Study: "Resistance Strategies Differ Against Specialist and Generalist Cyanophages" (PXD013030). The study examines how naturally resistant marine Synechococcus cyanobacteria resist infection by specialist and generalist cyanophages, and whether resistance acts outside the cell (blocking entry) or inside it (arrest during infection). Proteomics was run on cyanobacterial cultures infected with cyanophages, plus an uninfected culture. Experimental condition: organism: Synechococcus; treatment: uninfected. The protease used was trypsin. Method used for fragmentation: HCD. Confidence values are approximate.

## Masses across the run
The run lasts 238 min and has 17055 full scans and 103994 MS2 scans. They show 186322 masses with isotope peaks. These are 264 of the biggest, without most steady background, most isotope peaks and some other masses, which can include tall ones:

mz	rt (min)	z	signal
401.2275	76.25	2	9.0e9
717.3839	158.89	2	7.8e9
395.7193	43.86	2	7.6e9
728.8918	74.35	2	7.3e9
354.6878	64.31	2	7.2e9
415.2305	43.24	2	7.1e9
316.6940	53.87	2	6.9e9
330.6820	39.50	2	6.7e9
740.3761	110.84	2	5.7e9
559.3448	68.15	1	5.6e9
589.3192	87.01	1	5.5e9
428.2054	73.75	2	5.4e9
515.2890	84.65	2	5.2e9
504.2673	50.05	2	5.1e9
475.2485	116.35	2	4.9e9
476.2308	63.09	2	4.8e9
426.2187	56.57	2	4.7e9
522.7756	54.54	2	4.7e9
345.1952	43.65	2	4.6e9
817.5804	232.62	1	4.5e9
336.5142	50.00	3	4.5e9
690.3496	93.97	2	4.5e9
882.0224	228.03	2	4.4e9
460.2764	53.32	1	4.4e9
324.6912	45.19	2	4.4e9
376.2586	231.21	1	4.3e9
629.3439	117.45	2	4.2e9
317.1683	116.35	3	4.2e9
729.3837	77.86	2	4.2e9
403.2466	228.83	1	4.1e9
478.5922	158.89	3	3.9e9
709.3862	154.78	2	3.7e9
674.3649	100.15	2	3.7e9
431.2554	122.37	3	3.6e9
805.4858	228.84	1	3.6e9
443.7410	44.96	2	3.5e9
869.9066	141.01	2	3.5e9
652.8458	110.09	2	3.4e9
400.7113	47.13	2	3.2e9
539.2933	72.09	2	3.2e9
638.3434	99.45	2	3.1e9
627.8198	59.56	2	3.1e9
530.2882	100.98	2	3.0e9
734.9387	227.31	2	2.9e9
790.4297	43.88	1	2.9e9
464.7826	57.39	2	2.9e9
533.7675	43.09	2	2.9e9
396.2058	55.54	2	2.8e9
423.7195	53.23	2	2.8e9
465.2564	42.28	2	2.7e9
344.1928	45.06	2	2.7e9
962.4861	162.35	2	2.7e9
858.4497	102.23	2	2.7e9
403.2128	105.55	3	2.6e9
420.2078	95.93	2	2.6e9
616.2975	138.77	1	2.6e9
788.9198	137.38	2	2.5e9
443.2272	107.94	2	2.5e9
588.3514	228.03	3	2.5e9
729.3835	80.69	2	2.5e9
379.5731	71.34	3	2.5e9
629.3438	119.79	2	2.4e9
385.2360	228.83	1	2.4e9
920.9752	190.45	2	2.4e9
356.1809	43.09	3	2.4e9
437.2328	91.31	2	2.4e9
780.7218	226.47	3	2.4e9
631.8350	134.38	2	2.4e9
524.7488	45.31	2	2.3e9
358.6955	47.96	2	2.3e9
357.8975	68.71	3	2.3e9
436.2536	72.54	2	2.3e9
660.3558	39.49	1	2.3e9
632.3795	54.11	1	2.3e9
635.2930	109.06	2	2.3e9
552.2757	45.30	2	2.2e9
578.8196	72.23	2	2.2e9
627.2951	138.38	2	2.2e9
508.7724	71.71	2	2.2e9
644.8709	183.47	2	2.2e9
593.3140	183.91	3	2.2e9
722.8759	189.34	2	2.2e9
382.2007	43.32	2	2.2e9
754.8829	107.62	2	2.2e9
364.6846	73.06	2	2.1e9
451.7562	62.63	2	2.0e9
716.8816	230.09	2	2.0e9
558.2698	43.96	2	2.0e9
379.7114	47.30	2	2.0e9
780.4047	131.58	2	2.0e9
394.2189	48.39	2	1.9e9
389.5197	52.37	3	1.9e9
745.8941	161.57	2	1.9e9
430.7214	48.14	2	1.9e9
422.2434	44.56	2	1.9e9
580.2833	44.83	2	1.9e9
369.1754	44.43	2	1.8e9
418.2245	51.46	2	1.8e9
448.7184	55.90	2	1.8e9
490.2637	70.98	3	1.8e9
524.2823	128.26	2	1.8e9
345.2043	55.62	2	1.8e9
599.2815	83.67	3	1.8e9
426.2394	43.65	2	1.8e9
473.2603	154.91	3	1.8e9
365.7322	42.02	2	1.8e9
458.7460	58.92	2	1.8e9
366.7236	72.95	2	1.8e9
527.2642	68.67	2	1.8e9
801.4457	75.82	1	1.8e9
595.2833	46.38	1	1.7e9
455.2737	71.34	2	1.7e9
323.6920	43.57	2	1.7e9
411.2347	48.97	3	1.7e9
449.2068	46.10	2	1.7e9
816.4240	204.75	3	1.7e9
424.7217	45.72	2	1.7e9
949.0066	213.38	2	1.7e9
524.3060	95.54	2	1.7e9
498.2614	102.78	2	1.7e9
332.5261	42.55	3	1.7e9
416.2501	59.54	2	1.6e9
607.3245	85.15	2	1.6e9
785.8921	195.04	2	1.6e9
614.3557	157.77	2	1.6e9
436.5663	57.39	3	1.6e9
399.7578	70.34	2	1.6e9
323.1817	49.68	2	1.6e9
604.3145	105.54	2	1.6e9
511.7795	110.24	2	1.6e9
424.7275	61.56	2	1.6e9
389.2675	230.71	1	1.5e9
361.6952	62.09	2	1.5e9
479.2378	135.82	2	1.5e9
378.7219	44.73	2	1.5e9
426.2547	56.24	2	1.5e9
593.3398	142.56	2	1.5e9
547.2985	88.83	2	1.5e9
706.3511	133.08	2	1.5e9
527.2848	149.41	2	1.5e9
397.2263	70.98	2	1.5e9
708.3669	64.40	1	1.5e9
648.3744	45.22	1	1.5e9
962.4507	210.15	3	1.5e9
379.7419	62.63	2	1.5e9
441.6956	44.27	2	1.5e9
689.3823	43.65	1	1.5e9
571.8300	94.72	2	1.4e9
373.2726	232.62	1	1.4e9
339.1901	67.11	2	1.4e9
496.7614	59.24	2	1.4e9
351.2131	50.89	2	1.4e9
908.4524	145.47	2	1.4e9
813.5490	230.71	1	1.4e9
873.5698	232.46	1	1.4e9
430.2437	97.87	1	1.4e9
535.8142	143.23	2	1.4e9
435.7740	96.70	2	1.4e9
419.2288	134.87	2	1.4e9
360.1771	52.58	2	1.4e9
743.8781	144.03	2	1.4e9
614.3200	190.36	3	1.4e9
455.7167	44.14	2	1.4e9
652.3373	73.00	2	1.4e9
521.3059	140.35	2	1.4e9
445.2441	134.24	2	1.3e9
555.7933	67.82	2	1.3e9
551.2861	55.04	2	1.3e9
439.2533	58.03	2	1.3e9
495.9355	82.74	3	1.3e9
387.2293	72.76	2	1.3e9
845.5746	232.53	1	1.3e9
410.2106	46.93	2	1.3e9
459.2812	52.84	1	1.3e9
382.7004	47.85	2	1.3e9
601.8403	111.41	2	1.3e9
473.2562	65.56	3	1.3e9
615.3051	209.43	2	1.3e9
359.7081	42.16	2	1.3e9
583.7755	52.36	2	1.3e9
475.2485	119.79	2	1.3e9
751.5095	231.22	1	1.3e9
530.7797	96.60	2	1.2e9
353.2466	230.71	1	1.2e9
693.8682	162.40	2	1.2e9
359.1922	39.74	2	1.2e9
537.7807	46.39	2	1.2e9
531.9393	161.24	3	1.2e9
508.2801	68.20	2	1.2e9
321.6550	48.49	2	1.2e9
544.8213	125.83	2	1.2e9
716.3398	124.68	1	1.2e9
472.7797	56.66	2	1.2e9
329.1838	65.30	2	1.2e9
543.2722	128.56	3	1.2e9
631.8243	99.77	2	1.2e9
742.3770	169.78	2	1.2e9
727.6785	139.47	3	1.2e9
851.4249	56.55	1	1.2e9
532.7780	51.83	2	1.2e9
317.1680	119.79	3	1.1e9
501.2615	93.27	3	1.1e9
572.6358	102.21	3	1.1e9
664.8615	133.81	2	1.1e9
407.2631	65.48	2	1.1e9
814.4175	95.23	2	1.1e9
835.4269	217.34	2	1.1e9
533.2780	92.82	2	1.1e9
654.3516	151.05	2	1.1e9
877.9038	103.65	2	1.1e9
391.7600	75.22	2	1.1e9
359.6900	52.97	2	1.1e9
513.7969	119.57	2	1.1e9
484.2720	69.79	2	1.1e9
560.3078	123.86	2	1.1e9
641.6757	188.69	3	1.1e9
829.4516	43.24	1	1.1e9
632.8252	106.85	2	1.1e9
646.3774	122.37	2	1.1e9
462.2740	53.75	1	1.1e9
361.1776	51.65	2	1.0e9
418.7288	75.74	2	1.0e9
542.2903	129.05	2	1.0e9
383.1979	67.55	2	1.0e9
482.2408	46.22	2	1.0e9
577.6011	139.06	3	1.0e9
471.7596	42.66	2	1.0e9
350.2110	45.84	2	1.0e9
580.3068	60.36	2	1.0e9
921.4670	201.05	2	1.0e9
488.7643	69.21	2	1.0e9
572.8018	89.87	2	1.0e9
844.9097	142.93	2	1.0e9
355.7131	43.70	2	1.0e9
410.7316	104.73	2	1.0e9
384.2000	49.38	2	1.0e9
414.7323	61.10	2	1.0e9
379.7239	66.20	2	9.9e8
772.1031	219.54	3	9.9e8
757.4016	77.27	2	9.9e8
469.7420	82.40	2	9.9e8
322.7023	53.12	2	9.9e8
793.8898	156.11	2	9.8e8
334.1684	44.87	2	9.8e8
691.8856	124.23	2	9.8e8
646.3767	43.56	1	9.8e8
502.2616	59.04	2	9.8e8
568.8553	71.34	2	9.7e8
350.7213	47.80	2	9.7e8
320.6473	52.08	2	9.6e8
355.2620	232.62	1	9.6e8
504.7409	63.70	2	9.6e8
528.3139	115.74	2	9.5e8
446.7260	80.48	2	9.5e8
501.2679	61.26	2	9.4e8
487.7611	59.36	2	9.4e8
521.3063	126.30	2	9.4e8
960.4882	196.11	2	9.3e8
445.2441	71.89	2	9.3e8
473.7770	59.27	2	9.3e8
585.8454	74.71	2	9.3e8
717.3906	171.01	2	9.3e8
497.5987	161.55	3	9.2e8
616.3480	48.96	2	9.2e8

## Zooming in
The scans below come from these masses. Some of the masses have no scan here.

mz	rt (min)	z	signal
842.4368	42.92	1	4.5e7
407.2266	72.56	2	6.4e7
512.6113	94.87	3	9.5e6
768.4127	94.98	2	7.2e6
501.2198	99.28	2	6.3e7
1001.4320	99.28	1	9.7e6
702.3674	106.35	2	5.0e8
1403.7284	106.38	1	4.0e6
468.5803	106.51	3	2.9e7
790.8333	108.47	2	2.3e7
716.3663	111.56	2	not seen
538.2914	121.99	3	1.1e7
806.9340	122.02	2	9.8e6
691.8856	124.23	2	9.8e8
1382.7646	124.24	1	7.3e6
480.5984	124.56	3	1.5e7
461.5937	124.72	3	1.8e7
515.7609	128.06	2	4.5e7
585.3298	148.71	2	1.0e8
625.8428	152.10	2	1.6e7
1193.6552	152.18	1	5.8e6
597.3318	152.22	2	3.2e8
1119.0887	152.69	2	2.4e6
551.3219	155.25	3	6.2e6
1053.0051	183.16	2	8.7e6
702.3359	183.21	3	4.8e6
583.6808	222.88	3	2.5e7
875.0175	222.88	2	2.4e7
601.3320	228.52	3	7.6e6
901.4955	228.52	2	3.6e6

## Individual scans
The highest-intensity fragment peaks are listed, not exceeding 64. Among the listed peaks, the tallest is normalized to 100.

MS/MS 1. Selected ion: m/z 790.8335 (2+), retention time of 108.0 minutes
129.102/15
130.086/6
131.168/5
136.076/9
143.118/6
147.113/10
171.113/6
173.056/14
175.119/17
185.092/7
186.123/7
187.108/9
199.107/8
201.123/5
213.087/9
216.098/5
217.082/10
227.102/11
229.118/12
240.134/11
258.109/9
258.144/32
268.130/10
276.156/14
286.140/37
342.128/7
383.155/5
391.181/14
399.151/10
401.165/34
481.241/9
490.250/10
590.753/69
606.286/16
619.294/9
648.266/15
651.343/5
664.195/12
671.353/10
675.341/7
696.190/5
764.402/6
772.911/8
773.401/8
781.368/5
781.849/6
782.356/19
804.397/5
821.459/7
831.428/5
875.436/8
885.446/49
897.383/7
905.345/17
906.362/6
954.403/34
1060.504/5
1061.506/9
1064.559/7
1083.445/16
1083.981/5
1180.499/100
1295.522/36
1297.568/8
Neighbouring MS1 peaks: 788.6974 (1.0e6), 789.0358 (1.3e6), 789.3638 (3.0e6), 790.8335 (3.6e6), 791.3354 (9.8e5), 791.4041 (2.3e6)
Peaks accounted for:
  147.113 y1
  276.156 y2
  391.181 y3
  490.250 y4
  619.294 y5
  782.356 y6
  897.383 y7
  954.403 y8
  1083.445 y9
  1180.499 y10
  590.753 y10 2+
  1295.522 y11
  648.266 y11 2+
  173.056 b2
  286.140 b3
  401.165 b4
  129.102 y1-H2O
  130.086 y1-NH3
  268.130 b3-H2O
  383.155 b4-H2O
  258.144 a3
  143.118 internal-GI-CO
  171.113 internal-GI
  185.092 internal-DP-CO
  199.107 internal-PE-CO
  201.123 internal-ID-CO
  213.087 internal-DP
  227.102 internal-PE
  229.118 internal-ID
  342.128 internal-DPE
  399.151 internal-DPEG
  136.076 Imm-Y
Top hit: DGIDPEGDYEVDEK (firm, 99%)

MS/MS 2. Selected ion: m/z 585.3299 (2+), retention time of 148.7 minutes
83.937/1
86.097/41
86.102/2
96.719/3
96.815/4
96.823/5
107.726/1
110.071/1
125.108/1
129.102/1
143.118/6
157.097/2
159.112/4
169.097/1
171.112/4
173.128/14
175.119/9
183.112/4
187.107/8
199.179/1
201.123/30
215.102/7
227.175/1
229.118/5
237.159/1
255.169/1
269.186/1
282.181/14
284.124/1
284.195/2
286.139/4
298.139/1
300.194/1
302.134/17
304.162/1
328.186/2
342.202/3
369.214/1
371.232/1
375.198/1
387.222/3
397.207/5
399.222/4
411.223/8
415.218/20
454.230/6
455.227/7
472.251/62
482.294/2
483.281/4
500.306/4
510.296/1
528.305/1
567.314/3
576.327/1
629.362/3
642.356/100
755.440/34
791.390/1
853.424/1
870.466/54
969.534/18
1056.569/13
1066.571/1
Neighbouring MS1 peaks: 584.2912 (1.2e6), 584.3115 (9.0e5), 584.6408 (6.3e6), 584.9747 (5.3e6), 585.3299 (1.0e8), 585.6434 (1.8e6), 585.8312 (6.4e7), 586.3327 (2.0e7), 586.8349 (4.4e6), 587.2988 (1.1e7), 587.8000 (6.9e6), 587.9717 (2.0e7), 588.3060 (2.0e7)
Peaks accounted for:
  175.119 y1
  304.162 y2
  375.198 y3
  472.251 y4
  642.356 y6
  755.440 y7
  870.466 y8
  969.534 y9
  1056.569 y10
  201.123 b2
  300.194 b3
  415.218 b4
  528.305 b5
  455.227 y4-NH3
  369.214 y7-H2O 2+
  183.112 b2-H2O
  282.181 b3-H2O
  397.207 b4-H2O
  510.296 b5-H2O
  567.314 b6-H2O
  173.128 a2
  387.222 a4
  500.306 a5
  576.327 p-H2O 2+
  143.118 internal-LG-CO
  159.112 internal-SV-CO
  169.097 internal-PA
  171.112 internal-LG
  187.107 internal-SV
  215.102 internal-VD
  229.118 internal-DL
  284.124 internal-SVD-H2O
  284.195 internal-LGL
  286.139 internal-DLG
  298.139 internal-PAE
  302.134 internal-SVD
  328.186 internal-VDL
  399.222 internal-DLGL
  411.223 internal-LPAE
  86.097 Imm-L/I
Top hit: LSVDLGLPAER (firm, 99%)

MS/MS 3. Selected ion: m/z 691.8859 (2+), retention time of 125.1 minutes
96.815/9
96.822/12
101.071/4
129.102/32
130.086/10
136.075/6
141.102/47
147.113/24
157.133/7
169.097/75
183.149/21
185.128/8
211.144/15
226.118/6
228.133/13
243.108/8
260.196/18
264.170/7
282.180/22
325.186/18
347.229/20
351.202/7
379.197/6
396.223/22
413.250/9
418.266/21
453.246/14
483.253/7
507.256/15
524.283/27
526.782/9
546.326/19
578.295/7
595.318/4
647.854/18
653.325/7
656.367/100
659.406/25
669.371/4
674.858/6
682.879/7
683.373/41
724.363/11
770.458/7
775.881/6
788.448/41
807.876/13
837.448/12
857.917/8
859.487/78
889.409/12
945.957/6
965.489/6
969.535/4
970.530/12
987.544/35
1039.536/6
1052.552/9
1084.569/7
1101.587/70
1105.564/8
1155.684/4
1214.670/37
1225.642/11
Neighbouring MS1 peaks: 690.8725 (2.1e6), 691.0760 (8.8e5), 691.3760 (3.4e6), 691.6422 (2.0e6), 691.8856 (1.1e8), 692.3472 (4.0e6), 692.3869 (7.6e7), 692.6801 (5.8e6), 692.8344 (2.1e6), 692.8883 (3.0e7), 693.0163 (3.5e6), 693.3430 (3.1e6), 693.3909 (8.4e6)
Peaks accounted for:
  147.113 y1
  260.196 y2
  347.229 y3
  418.266 y4
  546.326 y5
  659.406 y6
  788.448 y7
  859.487 y8
  987.544 y9
  1101.587 y10
  1214.670 y11
  656.367 y12 2+
  169.097 b2
  282.180 b3
  396.223 b4
  524.283 b5
  595.318 b6
  724.363 b7
  837.448 b8
  129.102 y1-H2O
  130.086 y1-NH3
  969.535 y9-H2O
  1084.569 y10-NH3
  647.854 y12-NH3 2+
  264.170 b3-H2O
  379.197 b4-NH3
  507.256 b5-NH3
  578.295 b6-NH3
  1105.564 b11-H2O
  141.102 a2
  682.879 p-H2O 2+
  683.373 p-NH3 2+
  183.149 internal-PL-CO
  211.144 internal-PL
  228.133 internal-LN
  243.108 internal-NQ
  325.186 internal-PLN
  453.246 internal-PLNQ
  653.325 internal-PLNQAE
  101.071 Imm-Q
Top hit: APLNQAEIQASIK (firm, 99%)

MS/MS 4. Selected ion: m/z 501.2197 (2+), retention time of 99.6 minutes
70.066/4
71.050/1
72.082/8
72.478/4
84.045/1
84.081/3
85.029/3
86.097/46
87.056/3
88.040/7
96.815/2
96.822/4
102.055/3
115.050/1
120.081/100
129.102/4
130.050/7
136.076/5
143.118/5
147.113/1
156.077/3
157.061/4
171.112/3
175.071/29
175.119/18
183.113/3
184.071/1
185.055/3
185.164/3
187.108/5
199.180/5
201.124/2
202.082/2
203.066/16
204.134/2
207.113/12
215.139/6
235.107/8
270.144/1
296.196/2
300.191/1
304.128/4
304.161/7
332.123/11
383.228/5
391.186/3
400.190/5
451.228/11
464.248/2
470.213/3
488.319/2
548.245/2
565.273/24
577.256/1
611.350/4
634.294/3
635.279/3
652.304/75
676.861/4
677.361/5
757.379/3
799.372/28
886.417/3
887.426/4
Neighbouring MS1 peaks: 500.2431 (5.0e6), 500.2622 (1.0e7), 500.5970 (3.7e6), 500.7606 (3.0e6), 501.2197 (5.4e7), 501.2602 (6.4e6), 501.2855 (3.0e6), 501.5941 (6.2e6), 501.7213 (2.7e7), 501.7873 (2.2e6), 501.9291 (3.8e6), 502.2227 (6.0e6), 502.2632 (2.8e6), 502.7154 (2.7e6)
Peaks accounted for:
  175.119 y1
  304.161 y2
  451.228 y3
  565.273 y4
  652.304 y5
  799.372 y6
  400.190 y6 2+
  203.066 b2
  548.245 y4-NH3
  634.294 y5-H2O
  635.279 y5-NH3
  391.186 y6-H2O 2+
  185.055 b2-H2O
  332.123 b3-H2O
  88.040 a1
  175.071 a2
  184.071 internal-SN-H2O
  202.082 internal-SN
  207.113 internal-SF-CO
  235.107 internal-SF
  84.045 Imm-E-H2O
  87.056 Imm-N
  102.055 Imm-E
  120.081 Imm-F
Top hit: DSFSNFER (firm, 99%)

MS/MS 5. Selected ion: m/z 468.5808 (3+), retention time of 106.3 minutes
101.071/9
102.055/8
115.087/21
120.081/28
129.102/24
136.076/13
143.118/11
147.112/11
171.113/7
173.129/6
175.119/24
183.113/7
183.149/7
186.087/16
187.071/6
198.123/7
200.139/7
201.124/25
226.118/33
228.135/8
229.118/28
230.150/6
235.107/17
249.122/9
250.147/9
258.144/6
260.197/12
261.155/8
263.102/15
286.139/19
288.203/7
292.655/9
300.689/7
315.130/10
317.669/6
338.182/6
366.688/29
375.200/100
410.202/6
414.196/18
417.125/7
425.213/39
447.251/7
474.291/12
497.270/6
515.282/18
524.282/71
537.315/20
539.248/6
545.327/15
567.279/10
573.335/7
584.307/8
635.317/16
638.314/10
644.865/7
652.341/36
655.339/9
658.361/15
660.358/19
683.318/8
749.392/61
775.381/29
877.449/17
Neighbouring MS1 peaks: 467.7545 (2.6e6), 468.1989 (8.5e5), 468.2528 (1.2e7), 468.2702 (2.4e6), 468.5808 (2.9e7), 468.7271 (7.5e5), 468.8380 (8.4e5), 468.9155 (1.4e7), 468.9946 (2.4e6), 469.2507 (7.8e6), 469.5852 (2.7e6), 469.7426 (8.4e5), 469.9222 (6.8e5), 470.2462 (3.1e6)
Peaks accounted for:
  175.119 y1
  338.182 y2
  425.213 y3
  524.282 y4
  652.341 y5
  749.392 y6
  375.200 y6 2+
  877.449 y8
  229.118 b2
  414.196 b4
  584.307 b6
  655.339 b7
  635.317 y5-NH3
  317.669 y5-H2O 2+
  366.688 y6-NH3 2+
  567.279 b6-NH3
  638.314 b7-NH3
  201.124 a2
  143.118 internal-IG-CO
  171.113 internal-IG
  186.087 internal-AN
  198.123 internal-PQ-CO
  200.139 internal-NI-CO
  226.118 internal-PQ
  228.135 internal-NI
  315.130 internal-EAN
  101.071 Imm-Q
  102.055 Imm-E
  136.076 Imm-Y
Top hit: VEANIGAPQVSYR (firm, 99%)
Further peaks fit a co-eluting peptide: TKVEGIDDADVLK (3+), giving y1 147.112, b2 230.150, y2 260.197, y4 474.291, b5 515.282, y5 545.327, y6 660.358, y7 775.381

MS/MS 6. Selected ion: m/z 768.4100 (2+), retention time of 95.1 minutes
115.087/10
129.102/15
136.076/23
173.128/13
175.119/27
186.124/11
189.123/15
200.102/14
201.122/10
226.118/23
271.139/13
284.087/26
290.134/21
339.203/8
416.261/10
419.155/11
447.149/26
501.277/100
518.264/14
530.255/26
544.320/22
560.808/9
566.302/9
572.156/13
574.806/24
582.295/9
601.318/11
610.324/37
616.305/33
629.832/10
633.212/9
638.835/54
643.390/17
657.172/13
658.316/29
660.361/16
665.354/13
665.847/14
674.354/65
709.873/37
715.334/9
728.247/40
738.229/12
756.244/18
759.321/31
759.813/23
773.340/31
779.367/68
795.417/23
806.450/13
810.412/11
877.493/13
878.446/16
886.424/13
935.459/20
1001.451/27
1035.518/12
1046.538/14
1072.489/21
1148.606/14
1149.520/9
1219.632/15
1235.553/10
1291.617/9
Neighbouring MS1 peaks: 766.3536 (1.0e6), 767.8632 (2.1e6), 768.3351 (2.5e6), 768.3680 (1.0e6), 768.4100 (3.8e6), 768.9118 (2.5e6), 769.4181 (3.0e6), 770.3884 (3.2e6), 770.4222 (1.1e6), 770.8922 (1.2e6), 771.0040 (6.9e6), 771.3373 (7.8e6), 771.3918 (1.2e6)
Peaks accounted for:
  189.123 y2
  810.412 b8
  1035.518 b10
  518.264 b10 2+
  1148.606 b11
  574.806 b11 2+
  1219.632 b12
  610.324 b12 2+
  638.835 b13 2+
  674.354 b14 2+
  709.873 b15 2+
  601.318 b12-H2O 2+
  629.832 b13-H2O 2+
  665.354 b14-H2O 2+
  665.847 b14-NH3 2+
  200.102 internal-AGA
  271.139 internal-AGAA
  339.203 internal-PQL
Top hit: HKGLAESSPQLAGAAV (good, 90%)

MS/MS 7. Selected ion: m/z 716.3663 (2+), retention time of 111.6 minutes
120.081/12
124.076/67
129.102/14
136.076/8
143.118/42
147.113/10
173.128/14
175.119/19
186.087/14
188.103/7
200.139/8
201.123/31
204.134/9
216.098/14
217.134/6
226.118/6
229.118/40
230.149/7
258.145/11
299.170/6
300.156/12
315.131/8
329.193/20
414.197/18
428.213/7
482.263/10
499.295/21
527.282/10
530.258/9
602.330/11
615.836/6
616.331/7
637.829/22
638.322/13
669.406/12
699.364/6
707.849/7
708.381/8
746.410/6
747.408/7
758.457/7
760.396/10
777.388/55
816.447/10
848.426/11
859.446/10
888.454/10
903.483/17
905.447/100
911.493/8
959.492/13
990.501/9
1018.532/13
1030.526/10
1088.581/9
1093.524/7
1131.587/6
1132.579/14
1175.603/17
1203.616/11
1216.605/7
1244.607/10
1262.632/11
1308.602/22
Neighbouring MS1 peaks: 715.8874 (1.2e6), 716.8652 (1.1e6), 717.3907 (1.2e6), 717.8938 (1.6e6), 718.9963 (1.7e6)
Against scan 5, the neutral mass is about 28.00 Da heavier. Shared peaks include scan 5's b2, b4 and y1. Shifted by that mass: scan 5's y6 to 777.388, y8 to 905.447.
Peaks accounted for:
  175.119 y1
  777.388 y6
  848.426 y7
  905.447 y8
  1018.532 y9
  1132.579 y10
  1203.616 y11
  229.118 b2
  300.156 b3
  414.197 b4
  527.282 b5
  201.123 a2
  707.849 p-NH3 2+
  226.118 internal-GAP
  299.170 internal-ANI
  315.131 internal-EAN
  428.213 internal-EANI
  136.076 Imm-Y
Top hit: VEANIGAPQVS(+27.99)YR (good, 85%)

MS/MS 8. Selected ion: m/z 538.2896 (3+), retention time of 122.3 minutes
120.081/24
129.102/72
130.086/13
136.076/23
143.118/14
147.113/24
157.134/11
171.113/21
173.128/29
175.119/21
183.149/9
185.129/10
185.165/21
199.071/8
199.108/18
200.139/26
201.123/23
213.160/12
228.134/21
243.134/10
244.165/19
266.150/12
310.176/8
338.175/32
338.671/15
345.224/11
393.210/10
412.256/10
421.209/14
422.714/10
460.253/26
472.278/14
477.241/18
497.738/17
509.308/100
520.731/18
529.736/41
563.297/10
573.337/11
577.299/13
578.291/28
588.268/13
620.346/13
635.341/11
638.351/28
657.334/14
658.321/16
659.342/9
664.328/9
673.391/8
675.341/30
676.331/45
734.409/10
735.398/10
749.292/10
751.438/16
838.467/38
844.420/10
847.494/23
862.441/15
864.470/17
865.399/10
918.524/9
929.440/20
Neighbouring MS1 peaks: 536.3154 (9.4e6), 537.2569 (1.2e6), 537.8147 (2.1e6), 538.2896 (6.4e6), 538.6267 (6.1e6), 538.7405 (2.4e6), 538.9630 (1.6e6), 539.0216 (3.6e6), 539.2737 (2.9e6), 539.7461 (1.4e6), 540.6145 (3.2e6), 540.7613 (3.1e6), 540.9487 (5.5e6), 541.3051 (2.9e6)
Peaks accounted for:
  147.113 y1
  244.165 y2
  412.256 y4
  509.308 y5
  638.351 y6
  751.438 y7
  838.467 y8
  199.108 b2
  393.210 b4
  676.331 b7
  129.102 y1-H2O
  130.086 y1-NH3
  620.346 y6-H2O
  734.409 y7-NH3
  658.321 b7-H2O
  844.420 b9-H2O
  171.113 a2
  266.150 internal-PPA
  421.209 internal-PPPE
  577.299 internal-PPPEGV
Top hit: PTPPPEGVSLEPPAPK (firm, 99%)

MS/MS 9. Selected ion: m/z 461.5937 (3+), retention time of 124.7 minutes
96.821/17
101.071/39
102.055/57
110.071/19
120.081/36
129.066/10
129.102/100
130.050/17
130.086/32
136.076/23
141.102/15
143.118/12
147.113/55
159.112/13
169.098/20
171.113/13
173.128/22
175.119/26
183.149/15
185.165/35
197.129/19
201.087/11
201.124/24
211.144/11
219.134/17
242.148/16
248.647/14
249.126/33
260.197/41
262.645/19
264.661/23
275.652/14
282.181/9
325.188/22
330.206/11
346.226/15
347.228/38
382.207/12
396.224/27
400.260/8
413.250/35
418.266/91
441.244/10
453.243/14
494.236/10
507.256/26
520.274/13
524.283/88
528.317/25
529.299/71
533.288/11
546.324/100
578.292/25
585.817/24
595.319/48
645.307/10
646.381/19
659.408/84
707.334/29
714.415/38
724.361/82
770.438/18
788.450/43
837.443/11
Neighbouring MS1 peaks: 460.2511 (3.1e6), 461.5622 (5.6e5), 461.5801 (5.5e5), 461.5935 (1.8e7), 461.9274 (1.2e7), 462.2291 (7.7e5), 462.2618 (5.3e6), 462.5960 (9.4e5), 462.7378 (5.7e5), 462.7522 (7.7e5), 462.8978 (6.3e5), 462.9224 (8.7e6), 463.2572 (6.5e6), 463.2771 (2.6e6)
Same neutral mass as scan 3, in a different charge state and at about the same time. The peaks in common include that scan's b8, y1, y2, y3, y4, y5, y6 and y7.
Peaks accounted for:
  147.113 y1
  260.197 y2
  347.228 y3
  418.266 y4
  546.324 y5
  659.408 y6
  330.206 y6 2+
  788.450 y7
  169.098 b2
  282.181 b3
  396.224 b4
  524.283 b5
  595.319 b6
  724.361 b7
  837.443 b8
  129.102 y1-H2O
  130.086 y1-NH3
  201.124 y4-NH3 2+
  528.317 y5-H2O
  529.299 y5-NH3
  264.661 y5-H2O 2+
  770.438 y7-H2O
  507.256 b5-NH3
  578.292 b6-NH3
  707.334 b7-NH3
  141.102 a2
  183.149 internal-PL-CO
  201.087 internal-AE
  211.144 internal-PL
  242.148 internal-IQ
  325.188 internal-PLN
  453.243 internal-PLNQ
  101.071 Imm-Q
  102.055 Imm-E
Top hit: APLNQAEIQASIK (firm, 98%)

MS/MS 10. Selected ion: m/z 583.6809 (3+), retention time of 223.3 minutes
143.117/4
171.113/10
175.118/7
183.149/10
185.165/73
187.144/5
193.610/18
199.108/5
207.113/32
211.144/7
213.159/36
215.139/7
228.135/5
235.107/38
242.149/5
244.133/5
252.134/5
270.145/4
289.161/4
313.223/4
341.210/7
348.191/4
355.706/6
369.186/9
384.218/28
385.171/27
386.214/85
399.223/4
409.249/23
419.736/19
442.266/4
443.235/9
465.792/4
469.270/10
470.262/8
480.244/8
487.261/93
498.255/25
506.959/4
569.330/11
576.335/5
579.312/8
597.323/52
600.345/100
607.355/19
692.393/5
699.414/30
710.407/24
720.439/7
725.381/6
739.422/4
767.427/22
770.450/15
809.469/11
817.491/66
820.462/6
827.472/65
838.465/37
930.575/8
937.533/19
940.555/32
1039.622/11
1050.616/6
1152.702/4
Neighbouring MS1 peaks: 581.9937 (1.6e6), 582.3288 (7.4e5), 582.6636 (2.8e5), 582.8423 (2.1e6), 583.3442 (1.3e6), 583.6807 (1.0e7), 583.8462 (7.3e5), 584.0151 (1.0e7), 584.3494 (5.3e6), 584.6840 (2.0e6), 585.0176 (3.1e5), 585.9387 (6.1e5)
Peaks accounted for:
  175.118 y1
  289.161 y3
  386.214 y4
  193.610 y4 2+
  487.261 y5
  244.133 y5 2+
  600.345 y6
  699.414 y7
  770.450 y8
  827.472 y9
  940.555 y10
  1039.622 y11
  1152.702 y12
  213.159 b2
  597.323 b6
  710.407 b7
  809.469 b8
  1050.616 b11
  369.186 y4-NH3
  579.312 b6-H2O
  692.393 b7-H2O
  185.165 a2
  569.330 a6
  143.117 internal-IG-CO
  171.113 internal-IG
  187.144 internal-LT-CO
  199.108 internal-PT
  215.139 internal-LT
  228.135 internal-GAV
  242.149 internal-IGA
  252.134 internal-PTA-H2O
  270.145 internal-PTA
  385.171 internal-PTAD
  399.223 internal-ADLV
  498.255 internal-PTADL
Top hit: LVPTADLVIGAVLTPGGR (firm, 99%)

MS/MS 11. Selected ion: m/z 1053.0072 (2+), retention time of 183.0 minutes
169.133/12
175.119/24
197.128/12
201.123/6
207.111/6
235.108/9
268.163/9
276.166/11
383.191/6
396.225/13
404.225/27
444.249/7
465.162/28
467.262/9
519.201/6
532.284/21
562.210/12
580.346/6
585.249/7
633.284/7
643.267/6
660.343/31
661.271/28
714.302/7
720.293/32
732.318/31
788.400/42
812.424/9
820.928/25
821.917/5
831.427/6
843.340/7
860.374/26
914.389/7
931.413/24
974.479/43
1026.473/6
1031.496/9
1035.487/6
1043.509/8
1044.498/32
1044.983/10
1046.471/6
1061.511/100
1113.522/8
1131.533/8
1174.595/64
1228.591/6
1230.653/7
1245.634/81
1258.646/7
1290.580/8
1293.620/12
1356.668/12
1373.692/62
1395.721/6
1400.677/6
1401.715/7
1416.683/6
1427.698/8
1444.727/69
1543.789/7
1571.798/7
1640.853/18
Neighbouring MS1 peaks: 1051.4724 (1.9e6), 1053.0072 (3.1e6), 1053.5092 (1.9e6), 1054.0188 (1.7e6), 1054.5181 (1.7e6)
Peaks accounted for:
  175.119 y1
  276.166 y2
  404.225 y4
  532.284 y5
  660.343 y6
  788.400 y7
  974.479 y8
  1061.511 y9
  1174.595 y10
  1245.634 y11
  1373.692 y12
  1444.727 y13
  1543.789 y14
  1640.853 y15
  820.928 y15 2+
  235.108 b2
  465.162 b4
  562.210 b5
  732.318 b7
  860.374 b8
  931.413 b9
  1044.498 b10
  1131.533 b11
  1043.509 y9-H2O
  1356.668 y12-NH3
  1427.698 y13-NH3
  643.267 b6-H2O
  714.302 b7-H2O
  914.389 b9-NH3
  1113.522 b11-H2O
  207.111 a2
  169.133 internal-PV-CO
  197.128 internal-PV
  201.123 internal-LS
  268.163 internal-PVA
  383.191 internal-DPVA
  396.225 internal-PVAQ
  467.262 internal-PVAQA
  580.346 internal-PVAQAL
Top hit: FSDDPVAQALSWQQQGATR (firm, 99%)

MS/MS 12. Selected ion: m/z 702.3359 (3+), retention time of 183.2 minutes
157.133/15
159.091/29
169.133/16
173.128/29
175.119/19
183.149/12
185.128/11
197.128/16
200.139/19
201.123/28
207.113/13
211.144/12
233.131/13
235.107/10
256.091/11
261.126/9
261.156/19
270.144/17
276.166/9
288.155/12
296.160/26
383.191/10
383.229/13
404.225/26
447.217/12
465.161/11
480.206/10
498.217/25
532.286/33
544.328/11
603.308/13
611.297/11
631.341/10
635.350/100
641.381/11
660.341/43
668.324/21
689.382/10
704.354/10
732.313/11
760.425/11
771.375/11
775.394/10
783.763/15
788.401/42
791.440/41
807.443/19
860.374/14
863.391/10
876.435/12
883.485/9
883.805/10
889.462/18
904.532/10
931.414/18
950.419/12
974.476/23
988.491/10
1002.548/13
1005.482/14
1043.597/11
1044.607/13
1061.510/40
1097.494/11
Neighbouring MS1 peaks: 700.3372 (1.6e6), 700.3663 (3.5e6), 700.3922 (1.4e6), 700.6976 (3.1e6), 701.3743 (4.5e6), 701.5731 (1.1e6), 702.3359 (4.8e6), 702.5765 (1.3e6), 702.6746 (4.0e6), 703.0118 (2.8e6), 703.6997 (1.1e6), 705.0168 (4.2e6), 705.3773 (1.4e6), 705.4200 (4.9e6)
The same neutral mass as scan 11, in a different charge state and at about the same time. Recurring here: that scan's y1, y2, y4, y5, y6, y7, y8 and y9.
Peaks accounted for:
  175.119 y1
  276.166 y2
  404.225 y4
  532.286 y5
  660.341 y6
  788.401 y7
  974.476 y8
  1061.510 y9
  235.107 b2
  465.161 b4
  732.313 b7
  860.374 b8
  931.414 b9
  771.375 y7-NH3
  207.113 a2
  383.191 internal-DPVA
  159.091 Imm-W
Top hit: FSDDPVAQALSWQQQGATR (good, 90%)

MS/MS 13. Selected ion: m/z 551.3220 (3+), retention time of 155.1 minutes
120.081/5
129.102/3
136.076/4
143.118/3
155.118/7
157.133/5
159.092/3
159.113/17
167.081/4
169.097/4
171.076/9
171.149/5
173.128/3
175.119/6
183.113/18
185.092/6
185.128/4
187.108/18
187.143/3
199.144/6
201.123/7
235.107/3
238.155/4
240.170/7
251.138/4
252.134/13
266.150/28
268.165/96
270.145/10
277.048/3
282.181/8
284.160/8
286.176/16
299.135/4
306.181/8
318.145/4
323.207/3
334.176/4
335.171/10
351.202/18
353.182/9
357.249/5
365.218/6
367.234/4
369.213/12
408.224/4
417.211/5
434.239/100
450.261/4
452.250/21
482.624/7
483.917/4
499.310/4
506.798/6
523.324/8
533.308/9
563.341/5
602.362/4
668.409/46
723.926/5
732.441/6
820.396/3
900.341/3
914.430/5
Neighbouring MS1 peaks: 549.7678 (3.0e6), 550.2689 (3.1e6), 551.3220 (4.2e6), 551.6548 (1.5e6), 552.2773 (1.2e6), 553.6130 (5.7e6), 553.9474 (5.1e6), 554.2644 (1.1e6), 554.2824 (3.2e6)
Peaks accounted for:
  175.119 y1
  499.310 y4
  450.261 y8 2+
  506.798 y9 2+
  563.341 y10 2+
  668.409 y12 2+
  732.441 y13 2+
  723.926 y13-NH3 2+
  171.076 b2-H2O
  299.135 b3-H2O
Top hit: STQPLLLLTADRPAR (good, 90%)

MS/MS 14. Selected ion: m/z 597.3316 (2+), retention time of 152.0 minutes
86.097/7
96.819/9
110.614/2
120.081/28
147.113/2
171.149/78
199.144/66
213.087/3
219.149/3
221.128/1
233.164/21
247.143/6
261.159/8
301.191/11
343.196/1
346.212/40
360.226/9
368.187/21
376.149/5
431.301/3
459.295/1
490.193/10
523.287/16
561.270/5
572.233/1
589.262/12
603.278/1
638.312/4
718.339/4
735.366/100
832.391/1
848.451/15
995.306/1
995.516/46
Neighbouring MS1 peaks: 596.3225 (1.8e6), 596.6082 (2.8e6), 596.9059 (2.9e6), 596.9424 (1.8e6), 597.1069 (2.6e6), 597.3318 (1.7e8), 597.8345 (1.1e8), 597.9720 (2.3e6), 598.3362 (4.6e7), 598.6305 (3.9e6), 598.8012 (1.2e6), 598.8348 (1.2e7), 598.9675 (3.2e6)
Peaks accounted for:
  147.113 y1
  360.226 y3
  523.287 y4
  638.312 y5
  735.366 y6
  368.187 y6 2+
  848.451 y7
  995.516 y8
  199.144 b2
  346.212 b3
  459.295 b4
  343.196 y3-NH3
  718.339 y6-NH3
  171.149 a2
  431.301 a4
  213.087 internal-PD
  219.149 internal-VF-CO
  233.164 internal-FL-CO
  247.143 internal-VF
  261.159 internal-FL
  376.149 internal-PDY
  490.193 internal-PDYN
  589.262 internal-PDYNV
  86.097 Imm-L/I
  120.081 Imm-F
Top hit: VVFLPDYNVK (firm, 99%)

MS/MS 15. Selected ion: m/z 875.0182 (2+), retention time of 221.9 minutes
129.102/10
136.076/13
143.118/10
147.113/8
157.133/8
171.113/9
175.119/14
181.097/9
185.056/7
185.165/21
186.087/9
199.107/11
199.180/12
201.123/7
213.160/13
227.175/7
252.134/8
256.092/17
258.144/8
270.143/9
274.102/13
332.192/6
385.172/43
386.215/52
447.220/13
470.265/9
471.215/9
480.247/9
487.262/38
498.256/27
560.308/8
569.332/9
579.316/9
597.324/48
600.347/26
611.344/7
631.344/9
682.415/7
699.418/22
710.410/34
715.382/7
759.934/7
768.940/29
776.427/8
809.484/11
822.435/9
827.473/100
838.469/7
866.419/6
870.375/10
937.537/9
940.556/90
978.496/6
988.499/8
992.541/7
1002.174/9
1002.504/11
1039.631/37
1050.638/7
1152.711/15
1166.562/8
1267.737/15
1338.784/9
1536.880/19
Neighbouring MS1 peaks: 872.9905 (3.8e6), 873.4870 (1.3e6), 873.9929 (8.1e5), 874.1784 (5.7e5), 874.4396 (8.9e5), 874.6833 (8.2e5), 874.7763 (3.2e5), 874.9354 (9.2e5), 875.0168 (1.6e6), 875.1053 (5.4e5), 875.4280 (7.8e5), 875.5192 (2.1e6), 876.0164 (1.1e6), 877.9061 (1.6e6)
Same neutral mass as scan 10, at another charge. Recurring here: scan 10's y4, y5, y6, y7, y9, y10, y11 and y12.
Peaks accounted for:
  175.119 y1
  386.215 y4
  487.262 y5
  600.347 y6
  699.418 y7
  827.473 y9
  940.556 y10
  1039.631 y11
  1152.711 y12
  1267.737 y13
  1338.784 y14
  1536.880 y16
  768.940 y16 2+
  213.160 b2
  597.324 b6
  710.410 b7
  809.484 b8
  759.934 y16-H2O 2+
  579.316 b6-H2O
  185.165 a2
  569.332 a6
  682.415 a7
  143.118 internal-IG-CO
  171.113 internal-IG
  181.097 internal-PT-H2O
  199.107 internal-PT
  252.134 internal-PTA-H2O
  270.143 internal-PTA
  385.172 internal-PTAD
  498.256 internal-PTADL
Top hit: LVPTADLVIGAVLTPGGR (firm, 99%)

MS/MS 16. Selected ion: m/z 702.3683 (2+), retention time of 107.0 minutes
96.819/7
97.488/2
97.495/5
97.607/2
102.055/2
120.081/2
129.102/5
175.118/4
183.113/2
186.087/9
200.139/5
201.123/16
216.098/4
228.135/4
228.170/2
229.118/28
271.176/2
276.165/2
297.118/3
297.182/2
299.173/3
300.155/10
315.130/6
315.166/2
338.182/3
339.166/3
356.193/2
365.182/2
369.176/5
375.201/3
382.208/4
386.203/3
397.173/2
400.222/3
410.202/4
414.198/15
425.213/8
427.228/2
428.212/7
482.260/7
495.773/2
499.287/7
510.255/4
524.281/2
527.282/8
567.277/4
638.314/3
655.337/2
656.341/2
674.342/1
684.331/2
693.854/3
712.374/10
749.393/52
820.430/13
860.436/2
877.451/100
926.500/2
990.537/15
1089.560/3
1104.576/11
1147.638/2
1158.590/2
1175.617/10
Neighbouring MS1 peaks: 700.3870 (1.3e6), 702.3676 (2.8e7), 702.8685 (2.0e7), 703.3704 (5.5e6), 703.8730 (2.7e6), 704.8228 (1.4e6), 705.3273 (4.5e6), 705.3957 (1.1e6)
Same neutral mass as scan 5, in a different charge state. The peaks in common include that scan's b7, y1, y2, y3, y4, y6, y6 2+ and y8.
Peaks accounted for:
  175.118 y1
  338.182 y2
  425.213 y3
  524.281 y4
  749.393 y6
  375.201 y6 2+
  820.430 y7
  877.451 y8
  990.537 y9
  495.773 y9 2+
  1104.576 y10
  1175.617 y11
  229.118 b2
  300.155 b3
  414.198 b4
  527.282 b5
  655.337 b7
  1158.590 y11-NH3
  397.173 b4-NH3
  510.255 b5-NH3
  567.277 b6-NH3
  638.314 b7-NH3
  201.123 a2
  386.203 a4
  499.287 a5
  693.854 p-NH3 2+
  186.087 internal-AN
  200.139 internal-NI-CO
  228.135 internal-NI
  297.118 internal-EAN-H2O
  299.173 internal-ANI
  315.130 internal-EAN
  315.166 internal-QVS
  356.193 internal-ANIG
  428.212 internal-EANI
  102.055 Imm-E
Top hit: VEANIGAPQVSYR (firm, 99%)

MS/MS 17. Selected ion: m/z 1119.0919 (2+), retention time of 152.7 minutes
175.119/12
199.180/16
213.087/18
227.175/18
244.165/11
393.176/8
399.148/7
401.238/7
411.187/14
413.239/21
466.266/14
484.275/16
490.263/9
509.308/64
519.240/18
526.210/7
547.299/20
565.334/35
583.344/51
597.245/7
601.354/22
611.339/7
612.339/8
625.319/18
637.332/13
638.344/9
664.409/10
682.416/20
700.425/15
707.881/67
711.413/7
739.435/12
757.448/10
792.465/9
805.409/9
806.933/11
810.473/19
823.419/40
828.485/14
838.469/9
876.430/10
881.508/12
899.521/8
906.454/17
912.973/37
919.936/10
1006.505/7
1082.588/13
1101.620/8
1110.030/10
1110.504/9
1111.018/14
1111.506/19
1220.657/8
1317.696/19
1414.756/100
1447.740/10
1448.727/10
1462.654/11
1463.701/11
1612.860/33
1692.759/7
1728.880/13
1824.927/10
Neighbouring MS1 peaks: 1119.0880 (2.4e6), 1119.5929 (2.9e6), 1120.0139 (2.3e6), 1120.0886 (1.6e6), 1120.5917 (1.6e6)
Compared with scan 8, this peptide measures about 624.32 Da heavier. Recurring here: that scan's y2, y5, y6 and y8. Moved by the same mass: that scan's b2 to 823.419 (b8 here).
Peaks accounted for:
  244.165 y2
  509.308 y5
  638.344 y6
  838.469 y8
  1220.657 y12
  1317.696 y13
  1414.756 y14
  707.881 y14 2+
  1612.860 y16
  806.933 y16 2+
  1824.927 y18
  912.973 y18 2+
  227.175 b2
  413.239 b4
  625.319 b6
  823.419 b8
  1728.880 b17
  805.409 b8-H2O
  199.180 a2
  213.087 internal-DP
  399.148 internal-ADPD
  411.187 internal-PDPT
  490.263 internal-PTPPP
Top hit: LIADPDPTPPPEGVSLEPPAPK (good, 90%)

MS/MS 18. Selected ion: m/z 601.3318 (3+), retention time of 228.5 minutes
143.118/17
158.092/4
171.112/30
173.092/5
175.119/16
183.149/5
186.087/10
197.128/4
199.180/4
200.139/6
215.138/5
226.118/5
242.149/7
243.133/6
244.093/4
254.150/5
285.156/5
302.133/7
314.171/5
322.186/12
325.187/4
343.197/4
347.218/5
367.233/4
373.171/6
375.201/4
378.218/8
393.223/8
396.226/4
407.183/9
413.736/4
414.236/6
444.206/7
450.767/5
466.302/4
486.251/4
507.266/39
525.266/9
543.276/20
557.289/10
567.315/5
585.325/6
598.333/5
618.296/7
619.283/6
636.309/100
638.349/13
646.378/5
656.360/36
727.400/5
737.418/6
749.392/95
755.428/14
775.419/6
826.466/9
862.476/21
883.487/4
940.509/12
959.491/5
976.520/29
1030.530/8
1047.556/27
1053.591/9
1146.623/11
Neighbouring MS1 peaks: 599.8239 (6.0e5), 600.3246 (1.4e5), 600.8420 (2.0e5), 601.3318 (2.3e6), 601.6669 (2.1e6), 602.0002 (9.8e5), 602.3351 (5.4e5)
Peaks accounted for:
  175.119 y1
  322.186 y2
  393.223 y3
  507.266 y4
  636.309 y5
  749.392 y6
  375.201 y6 2+
  862.476 y7
  976.520 y8
  1047.556 y9
  1146.623 y10
  171.112 b2
  242.149 b3
  343.197 b4
  414.236 b5
  543.276 b6
  656.360 b7
  755.428 b8
  826.466 b9
  940.509 b10
  1053.591 b11
  158.092 y1-NH3
  618.296 y5-H2O
  619.283 y5-NH3
  959.491 y8-NH3
  1030.530 y9-NH3
  325.187 b4-H2O
  396.226 b5-H2O
  525.266 b6-H2O
  638.349 b7-H2O
  737.418 b8-H2O
  143.118 a2
  173.092 internal-AT
  186.087 internal-AN
  215.138 internal-EI-CO
  243.133 internal-EI
  244.093 internal-EN
  285.156 internal-VAN
  302.133 internal-TAE
  314.171 internal-AEI
  373.171 internal-ATAE
Top hit: VAATAEIVANLLENAFR (firm, 99%)

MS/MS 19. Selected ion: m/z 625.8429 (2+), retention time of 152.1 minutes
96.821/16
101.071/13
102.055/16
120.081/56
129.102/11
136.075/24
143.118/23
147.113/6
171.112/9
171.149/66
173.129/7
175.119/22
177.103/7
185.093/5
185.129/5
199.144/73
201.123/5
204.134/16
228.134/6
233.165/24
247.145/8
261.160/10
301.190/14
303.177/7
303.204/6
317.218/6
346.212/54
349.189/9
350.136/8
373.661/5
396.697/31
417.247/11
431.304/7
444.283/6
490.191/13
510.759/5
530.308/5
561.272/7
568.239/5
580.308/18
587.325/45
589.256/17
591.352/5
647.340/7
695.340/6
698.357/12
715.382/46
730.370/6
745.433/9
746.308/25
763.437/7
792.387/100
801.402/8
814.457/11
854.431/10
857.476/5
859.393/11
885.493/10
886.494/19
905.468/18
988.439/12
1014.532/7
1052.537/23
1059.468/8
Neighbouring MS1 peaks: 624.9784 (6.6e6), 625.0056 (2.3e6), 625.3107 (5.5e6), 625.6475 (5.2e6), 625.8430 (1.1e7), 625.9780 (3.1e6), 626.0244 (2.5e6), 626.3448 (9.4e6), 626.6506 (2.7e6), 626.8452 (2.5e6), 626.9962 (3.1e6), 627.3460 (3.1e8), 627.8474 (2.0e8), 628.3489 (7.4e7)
Peaks accounted for: none
Top hit: unassigned

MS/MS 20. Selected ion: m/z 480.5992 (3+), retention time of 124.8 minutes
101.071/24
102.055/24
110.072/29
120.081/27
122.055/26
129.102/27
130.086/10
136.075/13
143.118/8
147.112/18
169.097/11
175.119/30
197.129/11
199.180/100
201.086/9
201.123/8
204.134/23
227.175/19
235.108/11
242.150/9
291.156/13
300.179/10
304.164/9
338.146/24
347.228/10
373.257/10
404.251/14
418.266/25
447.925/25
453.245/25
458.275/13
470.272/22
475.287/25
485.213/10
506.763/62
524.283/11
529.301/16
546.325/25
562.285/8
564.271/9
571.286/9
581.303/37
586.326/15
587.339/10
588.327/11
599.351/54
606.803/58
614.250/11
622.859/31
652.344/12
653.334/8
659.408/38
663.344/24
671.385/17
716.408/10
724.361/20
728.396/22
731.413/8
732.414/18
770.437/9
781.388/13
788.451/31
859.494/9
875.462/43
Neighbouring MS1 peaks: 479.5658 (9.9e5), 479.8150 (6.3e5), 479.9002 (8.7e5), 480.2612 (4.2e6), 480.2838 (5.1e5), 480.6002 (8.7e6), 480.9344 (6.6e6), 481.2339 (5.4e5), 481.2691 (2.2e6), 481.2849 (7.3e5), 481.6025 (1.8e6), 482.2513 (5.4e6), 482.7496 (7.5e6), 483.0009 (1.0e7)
Against scan 9, the neutral mass is about 57.02 Da heavier. Shared peaks include that scan's y1, y3, y4, y5, y6 and y7. Moved by the same mass: scan 9's b4 to 453.245, b5 to 581.303, b6 to 652.344, b7 to 781.388.
Peaks accounted for:
  147.112 y1
  347.228 y3
  418.266 y4
  546.325 y5
  659.408 y6
  788.451 y7
  859.494 y8
  453.245 b4
  581.303 b5
  652.344 b6
  781.388 b7
  129.102 y1-H2O
  130.086 y1-NH3
  201.123 y4-NH3 2+
  529.301 y5-NH3
  770.437 y7-H2O
  564.271 b5-NH3
  101.071 a1
  524.283 internal-PLNQA
  102.055 Imm-E
Top hit: (+57.02)-APLNQAEIQASIK (tentative, 60%)

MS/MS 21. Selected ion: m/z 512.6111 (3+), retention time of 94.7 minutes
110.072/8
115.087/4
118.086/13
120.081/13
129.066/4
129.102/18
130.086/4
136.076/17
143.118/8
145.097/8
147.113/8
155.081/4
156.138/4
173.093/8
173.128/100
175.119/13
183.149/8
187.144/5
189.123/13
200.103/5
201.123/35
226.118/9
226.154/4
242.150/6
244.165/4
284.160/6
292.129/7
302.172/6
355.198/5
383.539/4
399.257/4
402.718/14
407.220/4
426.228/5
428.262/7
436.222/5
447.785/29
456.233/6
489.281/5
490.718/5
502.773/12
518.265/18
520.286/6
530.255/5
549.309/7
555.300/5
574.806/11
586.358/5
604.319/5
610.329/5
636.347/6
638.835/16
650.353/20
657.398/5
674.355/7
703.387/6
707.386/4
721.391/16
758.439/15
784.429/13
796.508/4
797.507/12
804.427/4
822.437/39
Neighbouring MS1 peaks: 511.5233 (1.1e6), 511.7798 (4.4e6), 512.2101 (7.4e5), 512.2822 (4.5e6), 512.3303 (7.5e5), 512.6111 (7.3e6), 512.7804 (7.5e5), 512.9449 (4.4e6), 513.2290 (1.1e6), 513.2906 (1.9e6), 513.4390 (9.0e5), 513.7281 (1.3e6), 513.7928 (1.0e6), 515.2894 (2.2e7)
The same neutral mass as scan 6, at another charge and at about the same time. Shared peaks include scan 6's b10 2+, b11 2+, b12 2+, b13 2+, b14 2+ and y2.
Peaks accounted for:
  118.086 y1
  189.123 y2
  636.347 b6
  518.265 b10 2+
  574.806 b11 2+
  610.329 b12 2+
  638.835 b13 2+
  674.355 b14 2+
  242.150 y3-H2O
  110.072 Imm-H
Top hit: HKGLAESSPQLAGAAV (good, 90%)

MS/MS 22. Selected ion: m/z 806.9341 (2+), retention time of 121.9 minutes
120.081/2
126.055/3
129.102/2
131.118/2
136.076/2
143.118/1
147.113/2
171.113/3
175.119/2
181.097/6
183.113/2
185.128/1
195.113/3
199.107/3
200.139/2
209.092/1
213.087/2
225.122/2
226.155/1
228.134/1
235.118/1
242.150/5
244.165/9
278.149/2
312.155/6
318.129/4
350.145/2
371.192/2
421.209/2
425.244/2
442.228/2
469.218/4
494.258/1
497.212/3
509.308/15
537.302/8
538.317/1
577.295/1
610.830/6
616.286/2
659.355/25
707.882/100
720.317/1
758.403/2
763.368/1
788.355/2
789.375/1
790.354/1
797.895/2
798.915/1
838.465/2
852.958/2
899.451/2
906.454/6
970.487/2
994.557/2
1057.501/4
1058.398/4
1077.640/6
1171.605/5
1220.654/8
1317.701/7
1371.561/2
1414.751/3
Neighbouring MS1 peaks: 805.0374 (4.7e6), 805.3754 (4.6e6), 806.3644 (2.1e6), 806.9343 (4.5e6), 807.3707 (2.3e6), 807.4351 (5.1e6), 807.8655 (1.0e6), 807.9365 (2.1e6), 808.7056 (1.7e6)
Same neutral mass as scan 8, at another charge and at about the same time. The peaks in common include scan 8's b2, y1, y2, y5 and y8.
Peaks accounted for:
  147.113 y1
  244.165 y2
  509.308 y5
  838.465 y8
  994.557 y10
  1220.654 y12
  610.830 y12 2+
  1317.701 y13
  659.355 y13 2+
  1414.751 y14
  707.882 y14 2+
  758.403 y15 2+
  199.107 b2
  129.102 y1-H2O
  226.155 y2-H2O
  181.097 b2-H2O
  278.149 b3-H2O
  171.113 a2
  195.113 internal-PP
  421.209 internal-PPPE
  577.295 internal-PPPEGV
Top hit: PTPPPEGVSLEPPAPK (firm, 99%)

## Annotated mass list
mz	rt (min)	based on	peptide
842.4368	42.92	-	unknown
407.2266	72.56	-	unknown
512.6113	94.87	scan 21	HKGLAESSPQLAGAAV
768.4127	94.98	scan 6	HKGLAESSPQLAGAAV
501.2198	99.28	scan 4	DSFSNFER
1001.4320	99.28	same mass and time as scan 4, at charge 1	DSFSNFER
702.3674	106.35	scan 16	VEANIGAPQVSYR
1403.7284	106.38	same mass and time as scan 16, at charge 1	VEANIGAPQVSYR
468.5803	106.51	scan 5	VEANIGAPQVSYR
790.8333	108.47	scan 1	DGIDPEGDYEVDEK
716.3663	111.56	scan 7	VEANIGAPQVS(+27.99)YR
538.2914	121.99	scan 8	PTPPPEGVSLEPPAPK
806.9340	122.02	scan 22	PTPPPEGVSLEPPAPK
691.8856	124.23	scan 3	APLNQAEIQASIK
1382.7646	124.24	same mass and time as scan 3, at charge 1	APLNQAEIQASIK
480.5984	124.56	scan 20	(+57.02)-APLNQAEIQASIK (uncertain)
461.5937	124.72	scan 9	APLNQAEIQASIK
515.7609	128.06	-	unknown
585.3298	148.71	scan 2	LSVDLGLPAER
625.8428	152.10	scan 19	unknown
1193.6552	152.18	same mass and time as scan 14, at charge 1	VVFLPDYNVK
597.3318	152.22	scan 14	VVFLPDYNVK
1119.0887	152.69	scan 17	LIADPDPTPPPEGVSLEPPAPK
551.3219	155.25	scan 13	STQPLLLLTADRPAR
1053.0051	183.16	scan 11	FSDDPVAQALSWQQQGATR
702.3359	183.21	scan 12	FSDDPVAQALSWQQQGATR
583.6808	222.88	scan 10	LVPTADLVIGAVLTPGGR
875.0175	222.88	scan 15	LVPTADLVIGAVLTPGGR
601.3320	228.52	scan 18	VAATAEIVANLLENAFR
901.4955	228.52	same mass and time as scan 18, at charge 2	VAATAEIVANLLENAFR